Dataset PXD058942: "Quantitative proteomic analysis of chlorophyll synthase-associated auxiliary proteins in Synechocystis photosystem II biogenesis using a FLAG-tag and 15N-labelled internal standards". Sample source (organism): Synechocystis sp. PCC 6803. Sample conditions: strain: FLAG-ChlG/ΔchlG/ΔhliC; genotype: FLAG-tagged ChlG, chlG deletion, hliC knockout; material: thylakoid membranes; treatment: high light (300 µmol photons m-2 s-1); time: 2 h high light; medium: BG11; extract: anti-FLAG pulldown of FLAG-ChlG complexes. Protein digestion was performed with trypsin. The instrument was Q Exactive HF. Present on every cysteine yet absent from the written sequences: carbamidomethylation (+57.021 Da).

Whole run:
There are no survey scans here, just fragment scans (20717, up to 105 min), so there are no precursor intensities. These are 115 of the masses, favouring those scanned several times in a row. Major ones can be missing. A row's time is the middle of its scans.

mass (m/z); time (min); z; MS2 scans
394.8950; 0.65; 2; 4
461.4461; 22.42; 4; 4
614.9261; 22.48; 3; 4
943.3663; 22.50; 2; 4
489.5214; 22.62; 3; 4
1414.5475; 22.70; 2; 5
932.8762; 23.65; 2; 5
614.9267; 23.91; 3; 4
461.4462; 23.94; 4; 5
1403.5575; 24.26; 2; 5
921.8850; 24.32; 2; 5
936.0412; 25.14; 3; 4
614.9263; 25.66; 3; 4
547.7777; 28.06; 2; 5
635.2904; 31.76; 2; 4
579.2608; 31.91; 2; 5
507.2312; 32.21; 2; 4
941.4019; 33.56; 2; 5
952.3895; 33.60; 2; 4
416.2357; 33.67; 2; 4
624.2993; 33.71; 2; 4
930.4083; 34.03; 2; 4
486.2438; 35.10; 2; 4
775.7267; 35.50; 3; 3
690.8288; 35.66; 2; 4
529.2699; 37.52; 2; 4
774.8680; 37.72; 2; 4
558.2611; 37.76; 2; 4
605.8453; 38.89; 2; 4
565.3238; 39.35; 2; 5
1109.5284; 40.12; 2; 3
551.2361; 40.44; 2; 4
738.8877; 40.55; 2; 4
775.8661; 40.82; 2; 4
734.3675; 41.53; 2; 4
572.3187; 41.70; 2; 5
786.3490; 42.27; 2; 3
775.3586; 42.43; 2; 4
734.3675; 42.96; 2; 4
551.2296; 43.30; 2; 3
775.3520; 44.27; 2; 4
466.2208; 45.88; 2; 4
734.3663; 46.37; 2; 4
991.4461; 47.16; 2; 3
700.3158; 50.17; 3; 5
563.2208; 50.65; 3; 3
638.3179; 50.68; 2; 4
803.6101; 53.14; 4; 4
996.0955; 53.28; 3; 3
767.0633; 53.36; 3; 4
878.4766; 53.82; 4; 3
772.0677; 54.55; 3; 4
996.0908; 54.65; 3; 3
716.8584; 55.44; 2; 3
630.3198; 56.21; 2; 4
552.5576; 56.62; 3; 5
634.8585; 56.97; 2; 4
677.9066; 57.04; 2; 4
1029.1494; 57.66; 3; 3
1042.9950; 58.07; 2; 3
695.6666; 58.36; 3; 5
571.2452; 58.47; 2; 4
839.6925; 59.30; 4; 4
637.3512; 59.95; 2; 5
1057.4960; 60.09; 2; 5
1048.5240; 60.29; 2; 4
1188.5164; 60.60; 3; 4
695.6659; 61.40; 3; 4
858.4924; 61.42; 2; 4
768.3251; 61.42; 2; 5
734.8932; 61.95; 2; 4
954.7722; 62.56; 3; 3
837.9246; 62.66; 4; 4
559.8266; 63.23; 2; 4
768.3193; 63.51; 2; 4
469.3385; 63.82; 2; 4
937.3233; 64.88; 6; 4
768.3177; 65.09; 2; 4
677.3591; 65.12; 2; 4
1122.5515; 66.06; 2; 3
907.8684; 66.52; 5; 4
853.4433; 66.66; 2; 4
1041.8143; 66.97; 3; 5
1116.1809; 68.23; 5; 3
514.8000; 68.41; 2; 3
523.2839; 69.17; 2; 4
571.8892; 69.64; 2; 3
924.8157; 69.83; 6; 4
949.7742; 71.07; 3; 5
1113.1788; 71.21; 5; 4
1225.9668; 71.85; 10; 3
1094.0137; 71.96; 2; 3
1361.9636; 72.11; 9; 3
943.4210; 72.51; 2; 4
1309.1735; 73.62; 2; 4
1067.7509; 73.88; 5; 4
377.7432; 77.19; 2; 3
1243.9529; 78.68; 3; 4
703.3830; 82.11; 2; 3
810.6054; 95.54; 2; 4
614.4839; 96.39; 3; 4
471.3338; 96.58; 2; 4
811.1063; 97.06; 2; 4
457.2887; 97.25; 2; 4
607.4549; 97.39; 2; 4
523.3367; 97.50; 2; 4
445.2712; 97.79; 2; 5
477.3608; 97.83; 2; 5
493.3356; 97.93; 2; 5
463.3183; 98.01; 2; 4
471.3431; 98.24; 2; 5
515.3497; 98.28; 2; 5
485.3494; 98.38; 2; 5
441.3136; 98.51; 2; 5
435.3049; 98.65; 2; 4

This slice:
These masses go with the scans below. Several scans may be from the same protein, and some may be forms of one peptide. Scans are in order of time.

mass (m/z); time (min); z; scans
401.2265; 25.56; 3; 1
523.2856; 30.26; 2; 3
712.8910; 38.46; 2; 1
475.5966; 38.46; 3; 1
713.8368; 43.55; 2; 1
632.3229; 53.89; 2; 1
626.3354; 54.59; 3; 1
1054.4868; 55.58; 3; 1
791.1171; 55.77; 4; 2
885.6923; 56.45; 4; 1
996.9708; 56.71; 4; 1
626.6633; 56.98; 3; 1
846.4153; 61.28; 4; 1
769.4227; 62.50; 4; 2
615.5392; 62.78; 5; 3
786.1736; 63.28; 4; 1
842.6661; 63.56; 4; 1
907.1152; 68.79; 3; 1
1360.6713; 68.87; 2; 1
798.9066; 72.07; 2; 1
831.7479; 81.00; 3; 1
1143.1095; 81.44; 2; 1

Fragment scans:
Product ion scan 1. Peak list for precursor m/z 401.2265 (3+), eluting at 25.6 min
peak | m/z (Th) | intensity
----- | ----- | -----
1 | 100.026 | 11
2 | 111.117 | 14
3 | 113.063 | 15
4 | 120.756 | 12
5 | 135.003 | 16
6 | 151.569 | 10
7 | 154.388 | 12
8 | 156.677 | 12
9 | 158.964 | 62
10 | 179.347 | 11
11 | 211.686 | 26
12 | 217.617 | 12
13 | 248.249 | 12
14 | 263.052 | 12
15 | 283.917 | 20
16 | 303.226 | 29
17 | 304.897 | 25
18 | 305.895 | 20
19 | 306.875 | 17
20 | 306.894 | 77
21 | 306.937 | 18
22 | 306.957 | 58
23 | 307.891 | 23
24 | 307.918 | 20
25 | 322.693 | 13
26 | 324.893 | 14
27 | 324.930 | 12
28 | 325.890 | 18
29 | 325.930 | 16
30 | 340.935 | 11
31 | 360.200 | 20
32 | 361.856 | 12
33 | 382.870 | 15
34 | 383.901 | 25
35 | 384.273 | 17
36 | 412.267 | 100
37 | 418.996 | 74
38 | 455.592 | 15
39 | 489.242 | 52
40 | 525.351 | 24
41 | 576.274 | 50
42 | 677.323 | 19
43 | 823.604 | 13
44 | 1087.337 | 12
Call: RAAILTSEGQR
Match confidence: 99%
Next best: n/a
Source protein: Uncharacterized protein slr1128 (slr1128, P72655)
Fragment ions:
| m/z | ion |
|---|---|
| 360.200 | y3 |
| 384.273 | a4 |
| 412.267 | b4 |
| 489.242 | y4 |
| 525.351 | b5 |
| 576.274 | y5 |
| 677.323 | y6 |

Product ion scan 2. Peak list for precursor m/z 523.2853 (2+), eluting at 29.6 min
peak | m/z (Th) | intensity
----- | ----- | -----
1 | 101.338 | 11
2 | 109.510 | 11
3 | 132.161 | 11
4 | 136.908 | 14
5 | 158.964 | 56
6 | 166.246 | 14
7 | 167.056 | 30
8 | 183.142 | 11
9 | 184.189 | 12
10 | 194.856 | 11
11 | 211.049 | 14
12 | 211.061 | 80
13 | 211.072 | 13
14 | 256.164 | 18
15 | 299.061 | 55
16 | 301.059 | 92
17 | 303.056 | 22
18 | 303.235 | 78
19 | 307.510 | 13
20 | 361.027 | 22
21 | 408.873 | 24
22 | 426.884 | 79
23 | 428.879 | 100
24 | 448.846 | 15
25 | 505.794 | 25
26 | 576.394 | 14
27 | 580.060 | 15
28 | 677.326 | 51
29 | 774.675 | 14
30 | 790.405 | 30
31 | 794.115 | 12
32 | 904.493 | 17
Call: AAILTSEGQR
Match confidence: 60%
Next best: none of these (40%)
Source protein: Uncharacterized protein slr1128 (slr1128, P72655), if the peptide is right
Fragment ions:
| m/z | ion |
|---|---|
| 256.164 | b3 |
| 677.326 | y6 |
| 790.405 | y7 |

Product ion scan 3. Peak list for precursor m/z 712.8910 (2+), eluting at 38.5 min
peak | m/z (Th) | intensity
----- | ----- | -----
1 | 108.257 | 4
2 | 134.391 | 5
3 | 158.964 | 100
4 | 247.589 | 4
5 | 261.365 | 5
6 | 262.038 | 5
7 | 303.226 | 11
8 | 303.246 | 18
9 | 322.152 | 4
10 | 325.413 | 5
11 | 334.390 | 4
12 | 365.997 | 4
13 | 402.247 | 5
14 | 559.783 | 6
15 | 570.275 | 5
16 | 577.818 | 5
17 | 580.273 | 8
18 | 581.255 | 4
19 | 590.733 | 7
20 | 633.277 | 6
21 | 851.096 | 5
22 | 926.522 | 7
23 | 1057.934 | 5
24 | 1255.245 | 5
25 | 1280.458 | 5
Call: LRNDIQPWQVR
Match confidence: 60%
Next best: none of these (40%)
Source protein: Photosystem II CP43 reaction center protein (psbC, P09193), if the peptide is right
Fragment ions:
| m/z | ion |
|---|---|
| 402.247 | y3 |
| 926.522 | y7 |

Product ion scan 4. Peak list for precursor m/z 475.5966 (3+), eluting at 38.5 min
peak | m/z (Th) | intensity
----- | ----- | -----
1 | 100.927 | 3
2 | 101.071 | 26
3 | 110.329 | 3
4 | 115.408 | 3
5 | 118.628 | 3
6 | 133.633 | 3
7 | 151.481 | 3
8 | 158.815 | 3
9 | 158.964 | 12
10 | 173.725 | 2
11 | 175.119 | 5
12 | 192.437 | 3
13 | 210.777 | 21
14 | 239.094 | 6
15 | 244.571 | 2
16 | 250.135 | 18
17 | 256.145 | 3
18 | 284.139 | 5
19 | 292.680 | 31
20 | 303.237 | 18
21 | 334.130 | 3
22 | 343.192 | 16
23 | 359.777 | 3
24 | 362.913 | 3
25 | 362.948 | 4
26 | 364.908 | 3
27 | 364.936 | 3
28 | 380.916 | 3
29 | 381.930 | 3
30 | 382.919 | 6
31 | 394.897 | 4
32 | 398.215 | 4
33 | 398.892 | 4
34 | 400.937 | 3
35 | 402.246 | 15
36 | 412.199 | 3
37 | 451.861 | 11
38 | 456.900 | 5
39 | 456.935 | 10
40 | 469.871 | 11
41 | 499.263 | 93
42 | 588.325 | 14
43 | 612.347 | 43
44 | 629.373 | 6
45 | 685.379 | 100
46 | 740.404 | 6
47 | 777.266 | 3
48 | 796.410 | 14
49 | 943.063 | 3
Call: LRNDIQPWQVR
Match confidence: 99%
Next best: n/a
Source protein: Photosystem II CP43 reaction center protein (psbC, P09193)
Fragment ions:
| m/z | ion |
|---|---|
| 101.071 | immonium Q |
| 175.119 | y1 |
| 250.135 | b4^2+ |
| 256.145 | int(PW-CO) |
| 284.139 | int(PW) |
| 343.192 | y5^2+ |
| 402.246 | y3 |
| 412.199 | int(QPW) |
| 499.263 | b4 |
| 588.325 | y4 |
| 612.347 | b5 |
| 685.379 | y5 |
| 740.404 | b6 |
| 796.410 | y6-NH3 |

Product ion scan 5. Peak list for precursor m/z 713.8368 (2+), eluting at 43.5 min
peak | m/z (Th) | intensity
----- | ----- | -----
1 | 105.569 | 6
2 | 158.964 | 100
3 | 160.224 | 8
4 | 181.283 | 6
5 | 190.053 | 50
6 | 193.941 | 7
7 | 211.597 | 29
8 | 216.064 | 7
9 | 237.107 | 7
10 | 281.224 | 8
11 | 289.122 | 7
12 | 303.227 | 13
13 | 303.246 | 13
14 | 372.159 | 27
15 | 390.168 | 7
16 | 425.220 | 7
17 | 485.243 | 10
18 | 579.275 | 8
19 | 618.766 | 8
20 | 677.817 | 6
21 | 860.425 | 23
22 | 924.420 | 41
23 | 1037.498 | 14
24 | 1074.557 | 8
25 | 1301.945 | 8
Call: (ac)-M(ox)VTLSNTSM(ox)VGGR
Match confidence: 90%
Next best: n/a
Source protein: Photosystem II CP43 reaction center protein (psbC, P09193)
Fragment ions:
| m/z | ion |
|---|---|
| 190.053 | b1 |
| 289.122 | b2 |
| 372.159 | b3-H2O |
| 390.168 | b3 |
| 485.243 | b4-H2O |
| 860.425 | y9-CH4SO |
| 924.420 | y9 |
| 1037.498 | y10 |
| 1074.557 | y11-CH4SO |

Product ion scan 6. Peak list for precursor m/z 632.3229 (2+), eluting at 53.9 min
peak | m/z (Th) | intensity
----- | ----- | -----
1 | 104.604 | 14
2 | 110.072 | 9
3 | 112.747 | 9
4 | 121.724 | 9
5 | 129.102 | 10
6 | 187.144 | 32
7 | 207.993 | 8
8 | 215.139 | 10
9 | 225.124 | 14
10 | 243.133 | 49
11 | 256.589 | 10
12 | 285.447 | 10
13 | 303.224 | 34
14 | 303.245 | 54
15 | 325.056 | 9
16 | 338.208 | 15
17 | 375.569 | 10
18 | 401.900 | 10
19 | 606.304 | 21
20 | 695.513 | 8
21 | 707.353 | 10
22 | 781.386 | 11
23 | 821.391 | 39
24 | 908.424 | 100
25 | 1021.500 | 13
Call: (ac)-VTLSNTSMVGGR
Match confidence: 90%
Next best: n/a
Source protein: Photosystem II CP43 reaction center protein (psbC, P09193)
Fragment ions:
| m/z | ion |
|---|---|
| 215.139 | a2 |
| 225.124 | b2-H2O |
| 243.133 | b2 |
| 338.208 | b3-H2O |
| 606.304 | y6 |
| 707.353 | y7 |
| 821.391 | y8 |
| 908.424 | y9 |
| 1021.500 | y10 |

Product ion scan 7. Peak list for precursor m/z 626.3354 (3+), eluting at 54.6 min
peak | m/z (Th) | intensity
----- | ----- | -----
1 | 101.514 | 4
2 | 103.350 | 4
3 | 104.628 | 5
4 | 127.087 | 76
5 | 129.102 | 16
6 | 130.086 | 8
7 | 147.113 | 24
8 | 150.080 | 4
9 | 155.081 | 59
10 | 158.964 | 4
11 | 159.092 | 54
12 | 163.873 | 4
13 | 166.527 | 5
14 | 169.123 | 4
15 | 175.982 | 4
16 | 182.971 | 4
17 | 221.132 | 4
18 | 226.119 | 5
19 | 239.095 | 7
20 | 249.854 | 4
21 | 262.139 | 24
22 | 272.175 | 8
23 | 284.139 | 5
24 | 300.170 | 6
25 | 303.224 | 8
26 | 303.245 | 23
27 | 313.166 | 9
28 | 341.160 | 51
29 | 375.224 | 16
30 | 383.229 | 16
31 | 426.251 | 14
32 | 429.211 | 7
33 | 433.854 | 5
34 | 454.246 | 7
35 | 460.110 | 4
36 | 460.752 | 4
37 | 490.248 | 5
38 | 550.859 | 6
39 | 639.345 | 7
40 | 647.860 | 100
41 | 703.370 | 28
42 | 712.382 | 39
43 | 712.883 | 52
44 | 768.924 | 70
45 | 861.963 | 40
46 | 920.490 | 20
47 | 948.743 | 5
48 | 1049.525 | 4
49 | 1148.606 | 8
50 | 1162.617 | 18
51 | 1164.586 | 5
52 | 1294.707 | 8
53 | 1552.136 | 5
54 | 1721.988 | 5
Call: GPWLEPLRGPNGLDLDK
Match confidence: 99%
Next best: n/a
Source protein: Photosystem II CP43 reaction center protein (psbC, P09193)
Fragment ions:
| m/z | ion |
|---|---|
| 127.087 | a2 |
| 129.102 | y1-H2O |
| 130.086 | y1-NH3 |
| 147.113 | y1 |
| 155.081 | b2 |
| 159.092 | immonium W |
| 262.139 | y2 |
| 272.175 | int(WL-CO) |
| 284.139 | int(PW) |
| 300.170 | int(WL) |
| 313.166 | a3 |
| 341.160 | b3 |
| 375.224 | y3 |
| 426.251 | a4 |
| 429.211 | int(WLE) |
| 454.246 | b4 |
| 490.248 | y4 |
| 639.345 | y12-NH3^2+ |
| 647.860 | y12^2+ |
| 703.370 | y13-H2O^2+ |
| 712.382 | y13^2+ |
| 712.883 | y13^2+ iso1 |
| 768.924 | y14^2+ |
| 861.963 | y15^2+ |
| 1294.707 | y12 |

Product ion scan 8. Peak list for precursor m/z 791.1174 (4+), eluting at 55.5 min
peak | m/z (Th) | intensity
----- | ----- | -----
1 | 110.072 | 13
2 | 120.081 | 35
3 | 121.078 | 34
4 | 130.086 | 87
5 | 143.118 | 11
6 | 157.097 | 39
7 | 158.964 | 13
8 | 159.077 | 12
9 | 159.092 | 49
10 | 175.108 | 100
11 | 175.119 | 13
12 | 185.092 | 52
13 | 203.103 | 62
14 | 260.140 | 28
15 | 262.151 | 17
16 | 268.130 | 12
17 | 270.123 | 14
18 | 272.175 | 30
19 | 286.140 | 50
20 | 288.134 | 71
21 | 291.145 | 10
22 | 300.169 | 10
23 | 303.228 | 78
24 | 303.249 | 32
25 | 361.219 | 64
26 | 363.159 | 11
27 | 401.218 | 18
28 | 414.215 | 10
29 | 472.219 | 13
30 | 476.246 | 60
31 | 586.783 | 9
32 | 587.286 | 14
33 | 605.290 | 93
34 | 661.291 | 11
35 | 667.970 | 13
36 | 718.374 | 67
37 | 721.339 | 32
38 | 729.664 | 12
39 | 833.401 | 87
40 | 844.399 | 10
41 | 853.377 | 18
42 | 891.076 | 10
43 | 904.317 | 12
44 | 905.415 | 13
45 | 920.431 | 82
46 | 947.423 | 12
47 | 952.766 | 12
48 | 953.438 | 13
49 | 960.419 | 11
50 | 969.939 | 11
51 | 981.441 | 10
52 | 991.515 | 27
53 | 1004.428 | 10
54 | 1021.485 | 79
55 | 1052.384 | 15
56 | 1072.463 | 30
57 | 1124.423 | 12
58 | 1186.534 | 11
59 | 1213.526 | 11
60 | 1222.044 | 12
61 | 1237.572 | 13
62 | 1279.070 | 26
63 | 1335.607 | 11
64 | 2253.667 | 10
Call: TTTWIWNLHANAHDFDSQTSDLEDVSR via the M+2 peak
Match confidence: 99%
Next best: n/a
Source protein: Photosystem I P700 chlorophyll a apoprotein A1 (psaA, P29254)
Fragment ions:
| m/z | ion |
|---|---|
| 110.072 | immonium H |
| 120.081 | immonium F |
| 159.092 | immonium W |
| 175.108 | a2 |
| 175.119 | y1 |
| 185.092 | b2-H2O |
| 203.103 | b2 |
| 260.140 | int(TW-CO) |
| 262.151 | y2 |
| 270.123 | int(TW-H2O) |
| 272.175 | int(WI-CO) |
| 286.140 | b3-H2O |
| 288.134 | int(TW) |
| 300.169 | int(WI) |
| 361.219 | y3 |
| 401.218 | int(TWI) |
| 414.215 | int(IWN) |
| 472.219 | b4-H2O |
| 476.246 | y4 |
| 605.290 | y5 |
| 718.374 | y6 |
| 833.401 | y7 |
| 920.431 | y8 |
| 952.766 | y24^3+ |
| 953.438 | b16-H2O^2+ |
| 1021.485 | y9 |
| 1072.463 | y19^2+ |
| 1279.070 | y22^2+ |
| 1335.607 | y23^2+ |

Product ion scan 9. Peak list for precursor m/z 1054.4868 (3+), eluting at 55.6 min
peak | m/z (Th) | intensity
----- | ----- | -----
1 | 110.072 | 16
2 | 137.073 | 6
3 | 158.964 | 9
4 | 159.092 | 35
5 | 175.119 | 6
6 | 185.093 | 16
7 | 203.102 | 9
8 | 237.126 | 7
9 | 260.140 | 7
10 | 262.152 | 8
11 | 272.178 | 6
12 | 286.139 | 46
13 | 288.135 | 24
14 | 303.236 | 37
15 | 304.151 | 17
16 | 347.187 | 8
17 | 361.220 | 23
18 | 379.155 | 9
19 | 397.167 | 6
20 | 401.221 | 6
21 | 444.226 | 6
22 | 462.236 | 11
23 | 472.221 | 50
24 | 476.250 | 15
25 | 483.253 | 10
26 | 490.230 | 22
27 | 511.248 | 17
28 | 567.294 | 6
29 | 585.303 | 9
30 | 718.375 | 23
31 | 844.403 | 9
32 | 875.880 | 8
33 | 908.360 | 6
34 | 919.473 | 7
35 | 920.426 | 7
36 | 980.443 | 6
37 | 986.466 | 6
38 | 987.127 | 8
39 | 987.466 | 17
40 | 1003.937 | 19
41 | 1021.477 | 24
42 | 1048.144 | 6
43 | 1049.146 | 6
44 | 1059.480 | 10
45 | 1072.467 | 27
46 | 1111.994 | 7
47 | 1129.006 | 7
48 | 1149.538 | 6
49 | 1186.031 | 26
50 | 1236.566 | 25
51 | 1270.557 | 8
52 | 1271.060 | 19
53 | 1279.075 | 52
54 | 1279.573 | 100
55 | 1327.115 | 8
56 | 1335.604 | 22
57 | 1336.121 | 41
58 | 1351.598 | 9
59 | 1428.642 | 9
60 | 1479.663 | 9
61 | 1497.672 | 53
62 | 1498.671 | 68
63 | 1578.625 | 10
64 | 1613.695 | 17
Call: TTTWIWNLHANAHDFDSQTSDLEDVSR via the M+2 peak
Match confidence: 99%
Next best: n/a
Source protein: Photosystem I P700 chlorophyll a apoprotein A1 (psaA, P29254)
Fragment ions:
| m/z | ion |
|---|---|
| 110.072 | immonium H |
| 159.092 | immonium W |
| 175.119 | y1 |
| 185.093 | b2-H2O |
| 203.102 | b2 |
| 260.140 | int(TW-CO) |
| 262.152 | y2 |
| 286.139 | b3-H2O |
| 288.135 | int(TW) |
| 304.151 | b3 |
| 361.220 | y3 |
| 401.221 | int(TWI) |
| 462.236 | a4 |
| 472.221 | b4-H2O |
| 476.250 | y4 |
| 490.230 | b4 |
| 511.248 | y9^2+ |
| 585.303 | b5-H2O |
| 718.375 | y6 |
| 875.880 | y15^2+ |
| 920.426 | y8 |
| 1003.937 | y18^2+ |
| 1021.477 | y9 |
| 1048.144 | p-NH3^3+ |
| 1072.467 | y19^2+ |
| 1111.994 | b19-NH3^2+ |
| 1129.006 | y20^2+ |
| 1149.538 | y10 |
| 1186.031 | y21^2+ |
| 1236.566 | y11 |
| 1270.557 | y22-NH3^2+ |
| 1271.060 | y22-NH3^2+ iso1 |
| 1279.075 | y22^2+ |
| 1279.573 | y22^2+ iso1 |
| 1327.115 | y23-NH3^2+ |
| 1335.604 | y23^2+ |
| 1351.598 | y12 |
| 1428.642 | y24^2+ |
| 1498.671 | y13 |
| 1613.695 | y14 |

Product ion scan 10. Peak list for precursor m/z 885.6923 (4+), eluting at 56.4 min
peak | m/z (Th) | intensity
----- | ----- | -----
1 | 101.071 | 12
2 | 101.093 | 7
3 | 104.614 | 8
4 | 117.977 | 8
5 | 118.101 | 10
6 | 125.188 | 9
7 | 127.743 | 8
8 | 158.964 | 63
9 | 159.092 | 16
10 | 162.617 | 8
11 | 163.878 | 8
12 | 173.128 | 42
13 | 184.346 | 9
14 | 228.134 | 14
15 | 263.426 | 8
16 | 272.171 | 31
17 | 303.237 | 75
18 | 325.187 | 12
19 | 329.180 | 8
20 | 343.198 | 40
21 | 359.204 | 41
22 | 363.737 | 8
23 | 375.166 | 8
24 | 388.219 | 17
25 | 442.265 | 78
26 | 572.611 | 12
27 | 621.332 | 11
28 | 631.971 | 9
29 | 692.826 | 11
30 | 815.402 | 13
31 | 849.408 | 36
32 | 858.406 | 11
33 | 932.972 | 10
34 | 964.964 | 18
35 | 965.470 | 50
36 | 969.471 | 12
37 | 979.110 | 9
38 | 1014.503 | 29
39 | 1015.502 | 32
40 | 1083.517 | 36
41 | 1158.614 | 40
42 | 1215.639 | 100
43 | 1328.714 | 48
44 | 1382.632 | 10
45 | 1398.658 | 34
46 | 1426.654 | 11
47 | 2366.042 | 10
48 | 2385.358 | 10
Call: RAAEYM(ox)THAPLGSLNSVGGVITDVNSFNYVSPR via the M+1 peak
Match confidence: 90%
Next best: n/a
Source protein: Photosystem II CP43 reaction center protein (psbC, P09193)
Fragment ions:
| m/z | ion |
|---|---|
| 272.171 | y2 |
| 359.204 | y3 |
| 572.611 | b16^3+ |
| 621.332 | y5 |
| 692.826 | b13-NH3^2+ |
| 849.408 | b16-H2O^2+ |
| 858.406 | b16^2+ |
| 964.964 | b19^2+ |
| 965.470 | b19^2+ iso1 |
| 969.471 | y8 |
| 1014.503 | b20^2+ |
| 1083.517 | y9 |
| 1398.658 | y12 |

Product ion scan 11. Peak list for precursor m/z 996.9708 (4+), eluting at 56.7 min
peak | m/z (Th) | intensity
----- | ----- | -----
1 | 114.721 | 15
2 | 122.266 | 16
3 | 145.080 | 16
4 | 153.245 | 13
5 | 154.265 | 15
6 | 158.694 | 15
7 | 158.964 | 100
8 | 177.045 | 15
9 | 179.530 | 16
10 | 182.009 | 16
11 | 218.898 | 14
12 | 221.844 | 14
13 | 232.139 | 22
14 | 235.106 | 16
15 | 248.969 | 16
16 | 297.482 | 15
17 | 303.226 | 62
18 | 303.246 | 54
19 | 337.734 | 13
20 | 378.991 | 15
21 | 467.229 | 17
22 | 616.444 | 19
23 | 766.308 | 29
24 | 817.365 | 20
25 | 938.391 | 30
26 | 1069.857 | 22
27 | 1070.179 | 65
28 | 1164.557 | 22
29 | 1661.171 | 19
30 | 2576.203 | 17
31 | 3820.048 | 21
Call: no reliable match

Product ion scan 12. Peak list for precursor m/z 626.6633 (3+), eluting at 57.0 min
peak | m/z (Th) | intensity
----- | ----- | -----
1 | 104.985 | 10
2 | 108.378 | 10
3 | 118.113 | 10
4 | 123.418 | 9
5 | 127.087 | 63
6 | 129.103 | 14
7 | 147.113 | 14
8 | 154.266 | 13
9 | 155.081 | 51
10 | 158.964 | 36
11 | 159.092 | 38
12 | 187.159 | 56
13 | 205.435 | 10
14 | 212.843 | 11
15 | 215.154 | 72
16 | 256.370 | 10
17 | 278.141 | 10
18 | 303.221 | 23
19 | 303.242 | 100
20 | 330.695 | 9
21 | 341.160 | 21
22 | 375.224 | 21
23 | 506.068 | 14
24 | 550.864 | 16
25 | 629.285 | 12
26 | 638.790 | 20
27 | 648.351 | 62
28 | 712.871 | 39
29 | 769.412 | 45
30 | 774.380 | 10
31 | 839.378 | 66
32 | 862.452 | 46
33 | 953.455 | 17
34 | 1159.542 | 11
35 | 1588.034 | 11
Relative to scan 7, the neutral mass is about 0.98 Da heavier. Shared peaks include scan 7's b2, b3, y1 and y3. Moved by the same mass, divided by the ion's charge: that scan's y12^2+ to 648.351, y13^2+ to 712.871, y14^2+ to 769.412, y15^2+ to 862.452.
Call: GPWLEPLRGPN(deam)GLDLDK
Match confidence: 75%
Next best: none of these (25%)
Source protein: Photosystem II CP43 reaction center protein (psbC, P09193), if the peptide is right
Fragment ions:
| m/z | ion |
|---|---|
| 127.087 | a2 |
| 129.103 | y1-H2O |
| 147.113 | y1 |
| 155.081 | b2 |
| 159.092 | immonium W |
| 341.160 | b3 |
| 375.224 | y3 |
| 648.351 | y12^2+ |
| 712.871 | y13^2+ |
| 769.412 | y14^2+ |
| 862.452 | y15^2+ |

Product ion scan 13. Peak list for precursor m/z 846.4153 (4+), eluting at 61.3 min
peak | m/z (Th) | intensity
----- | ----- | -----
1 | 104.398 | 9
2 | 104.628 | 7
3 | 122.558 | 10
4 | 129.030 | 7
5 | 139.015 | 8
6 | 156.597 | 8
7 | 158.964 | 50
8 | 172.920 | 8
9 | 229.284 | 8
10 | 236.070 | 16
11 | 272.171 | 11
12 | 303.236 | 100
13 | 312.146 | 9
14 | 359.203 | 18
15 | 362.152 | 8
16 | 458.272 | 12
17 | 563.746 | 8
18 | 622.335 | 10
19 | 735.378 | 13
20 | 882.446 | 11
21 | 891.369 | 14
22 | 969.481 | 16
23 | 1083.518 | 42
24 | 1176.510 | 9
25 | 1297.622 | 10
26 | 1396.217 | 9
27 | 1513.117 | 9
Call: AAEYM(ox)THAPLGSLNSVGGVITDVNSFNYVSPR
Match confidence: 90%
Next best: n/a
Source protein: Photosystem II CP43 reaction center protein (psbC, P09193)
Fragment ions:
| m/z | ion |
|---|---|
| 272.171 | y2 |
| 359.203 | y3 |
| 458.272 | y4 |
| 735.378 | y6 |
| 882.446 | y7 |
| 891.369 | b8 |
| 969.481 | y8 |
| 1083.518 | y9 |
| 1297.622 | y11 |

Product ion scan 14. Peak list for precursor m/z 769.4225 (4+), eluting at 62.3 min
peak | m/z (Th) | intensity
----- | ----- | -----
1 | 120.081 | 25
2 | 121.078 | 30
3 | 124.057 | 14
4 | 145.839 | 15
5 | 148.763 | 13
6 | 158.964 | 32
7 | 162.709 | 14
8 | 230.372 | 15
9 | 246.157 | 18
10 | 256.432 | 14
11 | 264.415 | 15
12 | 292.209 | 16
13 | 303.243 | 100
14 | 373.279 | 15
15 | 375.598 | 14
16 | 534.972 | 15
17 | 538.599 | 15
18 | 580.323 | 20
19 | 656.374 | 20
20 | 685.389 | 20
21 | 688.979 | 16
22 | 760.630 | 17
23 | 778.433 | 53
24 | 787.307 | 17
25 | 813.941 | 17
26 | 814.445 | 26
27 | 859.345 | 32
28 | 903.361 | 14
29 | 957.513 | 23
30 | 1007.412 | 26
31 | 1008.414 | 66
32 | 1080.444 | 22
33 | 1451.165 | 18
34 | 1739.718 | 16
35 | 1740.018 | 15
Call: LNHHLAGLFGVSSLAWAGHLVHVAIPEAR via the M+2 peak
Match confidence: 60%
Next best: none of these (40%)
Source protein: Photosystem I P700 chlorophyll a apoprotein A2 (psaB, P29255), if the peptide is right
Fragment ions:
| m/z | ion |
|---|---|
| 120.081 | immonium F |
| 246.157 | y2 |
| 580.323 | b11^2+ |
| 656.374 | y6 |
| 685.389 | y13^2+ |
| 778.433 | y14^2+ |
| 813.941 | y15^2+ |
| 814.445 | y15^2+ iso1 |
| 957.513 | y18^2+ |

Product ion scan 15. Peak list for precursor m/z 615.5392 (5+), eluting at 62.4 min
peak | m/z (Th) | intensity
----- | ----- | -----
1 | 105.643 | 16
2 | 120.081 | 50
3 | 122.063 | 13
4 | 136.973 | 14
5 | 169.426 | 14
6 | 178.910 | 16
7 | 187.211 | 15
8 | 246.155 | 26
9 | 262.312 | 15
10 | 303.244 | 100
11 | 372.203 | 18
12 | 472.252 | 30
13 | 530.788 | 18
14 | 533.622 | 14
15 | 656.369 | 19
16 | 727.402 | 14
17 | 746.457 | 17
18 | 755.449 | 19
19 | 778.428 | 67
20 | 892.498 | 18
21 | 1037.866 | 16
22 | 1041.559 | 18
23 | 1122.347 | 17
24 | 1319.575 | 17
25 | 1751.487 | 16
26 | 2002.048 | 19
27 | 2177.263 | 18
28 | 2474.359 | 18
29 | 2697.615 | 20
Call: LNHHLAGLFGVSSLAWAGHLVHVAIPEAR via the M+1 peak
Match confidence: 90%
Next best: n/a
Source protein: Photosystem I P700 chlorophyll a apoprotein A2 (psaB, P29255)
Fragment ions:
| m/z | ion |
|---|---|
| 120.081 | immonium F |
| 246.155 | y2 |
| 372.203 | b7^2+ |
| 472.252 | y4 |
| 530.788 | b10^2+ |
| 656.369 | y6 |
| 755.449 | y7 |
| 778.428 | y14^2+ |
| 892.498 | y8 |
| 1041.559 | b20^2+ |

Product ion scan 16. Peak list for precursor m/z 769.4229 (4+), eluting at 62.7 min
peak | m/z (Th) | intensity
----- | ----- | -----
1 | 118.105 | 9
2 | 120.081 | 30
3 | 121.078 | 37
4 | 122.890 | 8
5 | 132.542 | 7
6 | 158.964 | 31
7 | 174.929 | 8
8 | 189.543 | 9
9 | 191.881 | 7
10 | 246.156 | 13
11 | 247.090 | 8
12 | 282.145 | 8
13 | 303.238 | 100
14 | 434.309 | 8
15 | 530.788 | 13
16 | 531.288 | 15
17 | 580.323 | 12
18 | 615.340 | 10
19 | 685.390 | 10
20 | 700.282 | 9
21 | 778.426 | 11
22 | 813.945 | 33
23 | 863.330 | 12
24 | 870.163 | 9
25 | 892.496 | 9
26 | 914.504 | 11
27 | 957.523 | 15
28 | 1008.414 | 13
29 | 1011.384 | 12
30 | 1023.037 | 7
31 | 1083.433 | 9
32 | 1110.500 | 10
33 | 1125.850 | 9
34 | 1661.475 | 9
Call: LNHHLAGLFGVSSLAWAGHLVHVAIPEAR via the M+2 peak
Match confidence: 90%
Next best: n/a
Source protein: Photosystem I P700 chlorophyll a apoprotein A2 (psaB, P29255)
Fragment ions:
| m/z | ion |
|---|---|
| 120.081 | immonium F |
| 246.156 | y2 |
| 530.788 | b10^2+ |
| 531.288 | b10^2+ iso1 |
| 580.323 | b11^2+ |
| 615.340 | b5 |
| 685.390 | y13^2+ |
| 778.426 | y14^2+ |
| 813.945 | y15^2+ |
| 892.496 | y8 |
| 957.523 | y18^2+ |

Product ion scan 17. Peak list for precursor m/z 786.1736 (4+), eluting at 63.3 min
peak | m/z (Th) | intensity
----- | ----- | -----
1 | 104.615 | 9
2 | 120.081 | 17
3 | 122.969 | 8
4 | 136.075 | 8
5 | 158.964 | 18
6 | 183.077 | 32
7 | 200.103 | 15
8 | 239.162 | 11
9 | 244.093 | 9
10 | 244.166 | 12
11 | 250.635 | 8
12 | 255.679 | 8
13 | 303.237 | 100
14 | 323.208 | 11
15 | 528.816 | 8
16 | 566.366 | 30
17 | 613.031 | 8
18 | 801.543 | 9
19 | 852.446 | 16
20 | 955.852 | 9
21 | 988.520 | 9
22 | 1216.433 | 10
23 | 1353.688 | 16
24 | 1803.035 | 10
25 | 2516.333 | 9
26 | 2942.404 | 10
Call: AQDGALLEGIHFKPPLVSSVDIYDVTVQK via the M+2 peak
Match confidence: 60%
Next best: none of these (40%)
Source protein: Prohibitin (phb, P72754), if the peptide is right
Fragment ions:
| m/z | ion |
|---|---|
| 120.081 | immonium F |
| 136.075 | immonium Y |
| 183.077 | b2-NH3 |
| 200.103 | b2 |
| 244.093 | int(DGA) |
| 323.208 | int(KPP) |
| 852.446 | y7 |
| 955.852 | b27^3+ |
| 1353.688 | y12 |

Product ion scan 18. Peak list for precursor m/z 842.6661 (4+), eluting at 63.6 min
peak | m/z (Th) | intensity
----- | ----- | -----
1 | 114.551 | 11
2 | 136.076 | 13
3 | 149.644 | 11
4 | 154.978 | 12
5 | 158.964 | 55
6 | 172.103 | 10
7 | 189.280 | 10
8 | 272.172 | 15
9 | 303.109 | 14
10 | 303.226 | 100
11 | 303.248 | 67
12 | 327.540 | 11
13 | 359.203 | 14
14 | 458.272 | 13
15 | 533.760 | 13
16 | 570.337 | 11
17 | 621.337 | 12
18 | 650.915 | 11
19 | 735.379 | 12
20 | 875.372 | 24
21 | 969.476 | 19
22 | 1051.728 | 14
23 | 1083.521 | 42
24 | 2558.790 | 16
Call: AAEYMTHAPLGSLNSVGGVITDVNSFNYVSPR via the M+1 peak
Match confidence: 90%
Next best: n/a
Source protein: Photosystem II CP43 reaction center protein (psbC, P09193)
Fragment ions:
| m/z | ion |
|---|---|
| 136.076 | immonium Y |
| 272.172 | y2 |
| 359.203 | y3 |
| 458.272 | y4 |
| 621.337 | y5 |
| 735.379 | y6 |
| 875.372 | b8 |
| 969.476 | y8 |
| 1083.521 | y9 |

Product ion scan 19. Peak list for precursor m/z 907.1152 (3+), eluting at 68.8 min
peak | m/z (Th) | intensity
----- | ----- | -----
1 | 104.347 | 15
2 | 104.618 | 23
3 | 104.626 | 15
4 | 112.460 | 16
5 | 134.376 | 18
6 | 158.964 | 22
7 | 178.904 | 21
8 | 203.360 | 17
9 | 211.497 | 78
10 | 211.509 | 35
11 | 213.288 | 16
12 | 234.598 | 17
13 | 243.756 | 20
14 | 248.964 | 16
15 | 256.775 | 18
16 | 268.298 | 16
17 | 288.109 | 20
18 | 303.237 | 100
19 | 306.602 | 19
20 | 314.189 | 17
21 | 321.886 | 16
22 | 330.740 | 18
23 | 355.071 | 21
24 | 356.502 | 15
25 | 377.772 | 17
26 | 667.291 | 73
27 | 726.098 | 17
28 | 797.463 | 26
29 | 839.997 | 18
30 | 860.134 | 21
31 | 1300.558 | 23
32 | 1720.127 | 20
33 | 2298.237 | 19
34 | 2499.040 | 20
Call: EALQFLLAQQYLNM(ox)GTTIGSSDSSK via the M+1 peak
Match confidence: 60%
Next best: none of these (40%)
Source protein: Uncharacterized protein slr1128 (slr1128, P72655), if the peptide is right
Fragment ions:
| m/z | ion |
|---|---|
| 667.291 | y7 |
| 797.463 | b7-H2O |
| 1300.558 | y13 |

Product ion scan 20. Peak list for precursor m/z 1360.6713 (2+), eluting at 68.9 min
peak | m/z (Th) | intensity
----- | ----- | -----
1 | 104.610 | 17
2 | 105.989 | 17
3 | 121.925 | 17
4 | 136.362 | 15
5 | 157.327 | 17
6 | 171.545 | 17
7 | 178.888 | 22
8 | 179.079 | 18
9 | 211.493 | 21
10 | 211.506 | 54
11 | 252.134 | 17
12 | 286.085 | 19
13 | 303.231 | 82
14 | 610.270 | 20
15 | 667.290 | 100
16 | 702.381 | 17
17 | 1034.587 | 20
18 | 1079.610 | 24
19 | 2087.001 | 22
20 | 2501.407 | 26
Call: EALQFLLAQQYLNM(ox)GTTIGSSDSSK via the M+2 peak
Match confidence: 60%
Next best: none of these (40%)
Source protein: Uncharacterized protein slr1128 (slr1128, P72655), if the peptide is right
Fragment ions:
| m/z | ion |
|---|---|
| 610.270 | y6 |
| 667.290 | y7 |
| 702.381 | b6 |

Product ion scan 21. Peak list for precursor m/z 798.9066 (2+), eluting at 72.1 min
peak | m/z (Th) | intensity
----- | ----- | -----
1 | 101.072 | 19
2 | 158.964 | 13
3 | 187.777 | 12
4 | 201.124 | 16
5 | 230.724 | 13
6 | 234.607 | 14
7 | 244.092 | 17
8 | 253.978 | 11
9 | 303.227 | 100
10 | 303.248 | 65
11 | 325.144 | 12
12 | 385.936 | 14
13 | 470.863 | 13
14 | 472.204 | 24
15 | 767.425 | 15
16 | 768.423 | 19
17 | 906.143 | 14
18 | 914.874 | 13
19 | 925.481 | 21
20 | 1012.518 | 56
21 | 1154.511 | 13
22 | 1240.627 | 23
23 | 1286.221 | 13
Call: DLQDLSASFAINFR
Match confidence: 90%
Next best: n/a
Source protein: Prohibitin (phb, P72754)
Fragment ions:
| m/z | ion |
|---|---|
| 101.072 | immonium Q |
| 201.124 | a2 |
| 472.204 | b4 |
| 767.425 | y6 |
| 925.481 | y8 |
| 1012.518 | y9 |
| 1240.627 | y11 |

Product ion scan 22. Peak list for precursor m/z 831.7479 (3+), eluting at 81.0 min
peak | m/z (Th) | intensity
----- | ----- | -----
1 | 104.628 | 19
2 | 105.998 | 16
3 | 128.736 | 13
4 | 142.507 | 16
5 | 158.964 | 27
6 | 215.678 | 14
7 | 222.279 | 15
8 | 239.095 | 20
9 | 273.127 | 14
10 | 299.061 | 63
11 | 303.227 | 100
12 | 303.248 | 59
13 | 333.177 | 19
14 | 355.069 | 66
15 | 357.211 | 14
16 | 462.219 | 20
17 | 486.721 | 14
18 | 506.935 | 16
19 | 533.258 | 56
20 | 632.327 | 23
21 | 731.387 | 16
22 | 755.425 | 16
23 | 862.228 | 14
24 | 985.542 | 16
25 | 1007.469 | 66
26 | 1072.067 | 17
Call: KEVDAVISAAIDCIM(ox)EVVAEGEK via the M+1 peak
Match confidence: 90%
Next best: n/a
Source protein: DNA-binding protein HU (hup, P73418)
Fragment ions:
| m/z | ion |
|---|---|
| 333.177 | y3 |
| 357.211 | b3 |
| 462.219 | y4 |
| 533.258 | y5 |
| 632.327 | y6 |
| 731.387 | y7 |
| 755.425 | b7 |
| 1007.469 | y9 |

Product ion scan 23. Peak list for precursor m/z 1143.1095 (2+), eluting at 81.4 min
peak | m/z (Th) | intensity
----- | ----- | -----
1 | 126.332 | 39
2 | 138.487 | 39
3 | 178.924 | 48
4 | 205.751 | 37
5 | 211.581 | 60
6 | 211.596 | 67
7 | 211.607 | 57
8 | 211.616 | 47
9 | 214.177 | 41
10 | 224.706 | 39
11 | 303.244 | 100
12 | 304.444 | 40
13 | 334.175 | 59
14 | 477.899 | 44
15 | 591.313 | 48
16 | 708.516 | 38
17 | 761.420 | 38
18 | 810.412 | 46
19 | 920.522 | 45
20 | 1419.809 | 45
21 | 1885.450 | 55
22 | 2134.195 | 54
Call: YGIIVLDTSVVDLAFSPEFAK via the M+1 peak
Match confidence: 40%
Next best: none of these (60%)
Source protein: Prohibitin (phb, P72754), if the peptide is right
Fragment ions:
| m/z | ion |
|---|---|
| 334.175 | b3 |
| 591.313 | y5 |

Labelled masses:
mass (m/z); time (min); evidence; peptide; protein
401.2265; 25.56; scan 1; RAAILTSEGQR; slr1128
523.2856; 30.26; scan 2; AAILTSEGQR (uncertain); slr1128, if the peptide is right
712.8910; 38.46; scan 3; LRNDIQPWQVR (uncertain); psbC, if the peptide is right
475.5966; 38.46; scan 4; LRNDIQPWQVR; psbC
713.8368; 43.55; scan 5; (ac)-M(ox)VTLSNTSM(ox)VGGR; psbC
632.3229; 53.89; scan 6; (ac)-VTLSNTSMVGGR; psbC
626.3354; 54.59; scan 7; GPWLEPLRGPNGLDLDK; psbC
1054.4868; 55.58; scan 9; TTTWIWNLHANAHDFDSQTSDLEDVSR via the M+2 peak; psaA
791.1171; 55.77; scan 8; TTTWIWNLHANAHDFDSQTSDLEDVSR via the M+2 peak; psaA
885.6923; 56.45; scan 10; RAAEYM(ox)THAPLGSLNSVGGVITDVNSFNYVSPR via the M+1 peak; psbC
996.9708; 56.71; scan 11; unlabelled; -
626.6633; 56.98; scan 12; GPWLEPLRGPN(deam)GLDLDK (uncertain); psbC, if the peptide is right
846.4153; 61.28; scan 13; AAEYM(ox)THAPLGSLNSVGGVITDVNSFNYVSPR; psbC
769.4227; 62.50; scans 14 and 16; LNHHLAGLFGVSSLAWAGHLVHVAIPEAR via the M+2 peak; psaB
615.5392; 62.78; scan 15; LNHHLAGLFGVSSLAWAGHLVHVAIPEAR via the M+1 peak; psaB
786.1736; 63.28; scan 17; AQDGALLEGIHFKPPLVSSVDIYDVTVQK via the M+2 peak (uncertain); phb, if the peptide is right
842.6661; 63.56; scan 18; AAEYMTHAPLGSLNSVGGVITDVNSFNYVSPR via the M+1 peak; psbC
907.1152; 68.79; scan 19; EALQFLLAQQYLNM(ox)GTTIGSSDSSK via the M+1 peak (uncertain); slr1128, if the peptide is right
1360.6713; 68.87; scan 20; EALQFLLAQQYLNM(ox)GTTIGSSDSSK via the M+2 peak (uncertain); slr1128, if the peptide is right
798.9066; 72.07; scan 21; DLQDLSASFAINFR; phb
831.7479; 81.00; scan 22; KEVDAVISAAIDCIM(ox)EVVAEGEK via the M+1 peak; hup
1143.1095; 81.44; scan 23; YGIIVLDTSVVDLAFSPEFAK via the M+1 peak (only a guess); phb, if the peptide is right

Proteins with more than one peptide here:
- Scans 4, 5, 6, 7, 10, 13 and 18: 6 peptides of Photosystem II CP43 reaction center protein (psbC, P09193). These scans cover residues 1-13 and 350-410 of its 460 residues. Scans 3 and 12 may belong here too.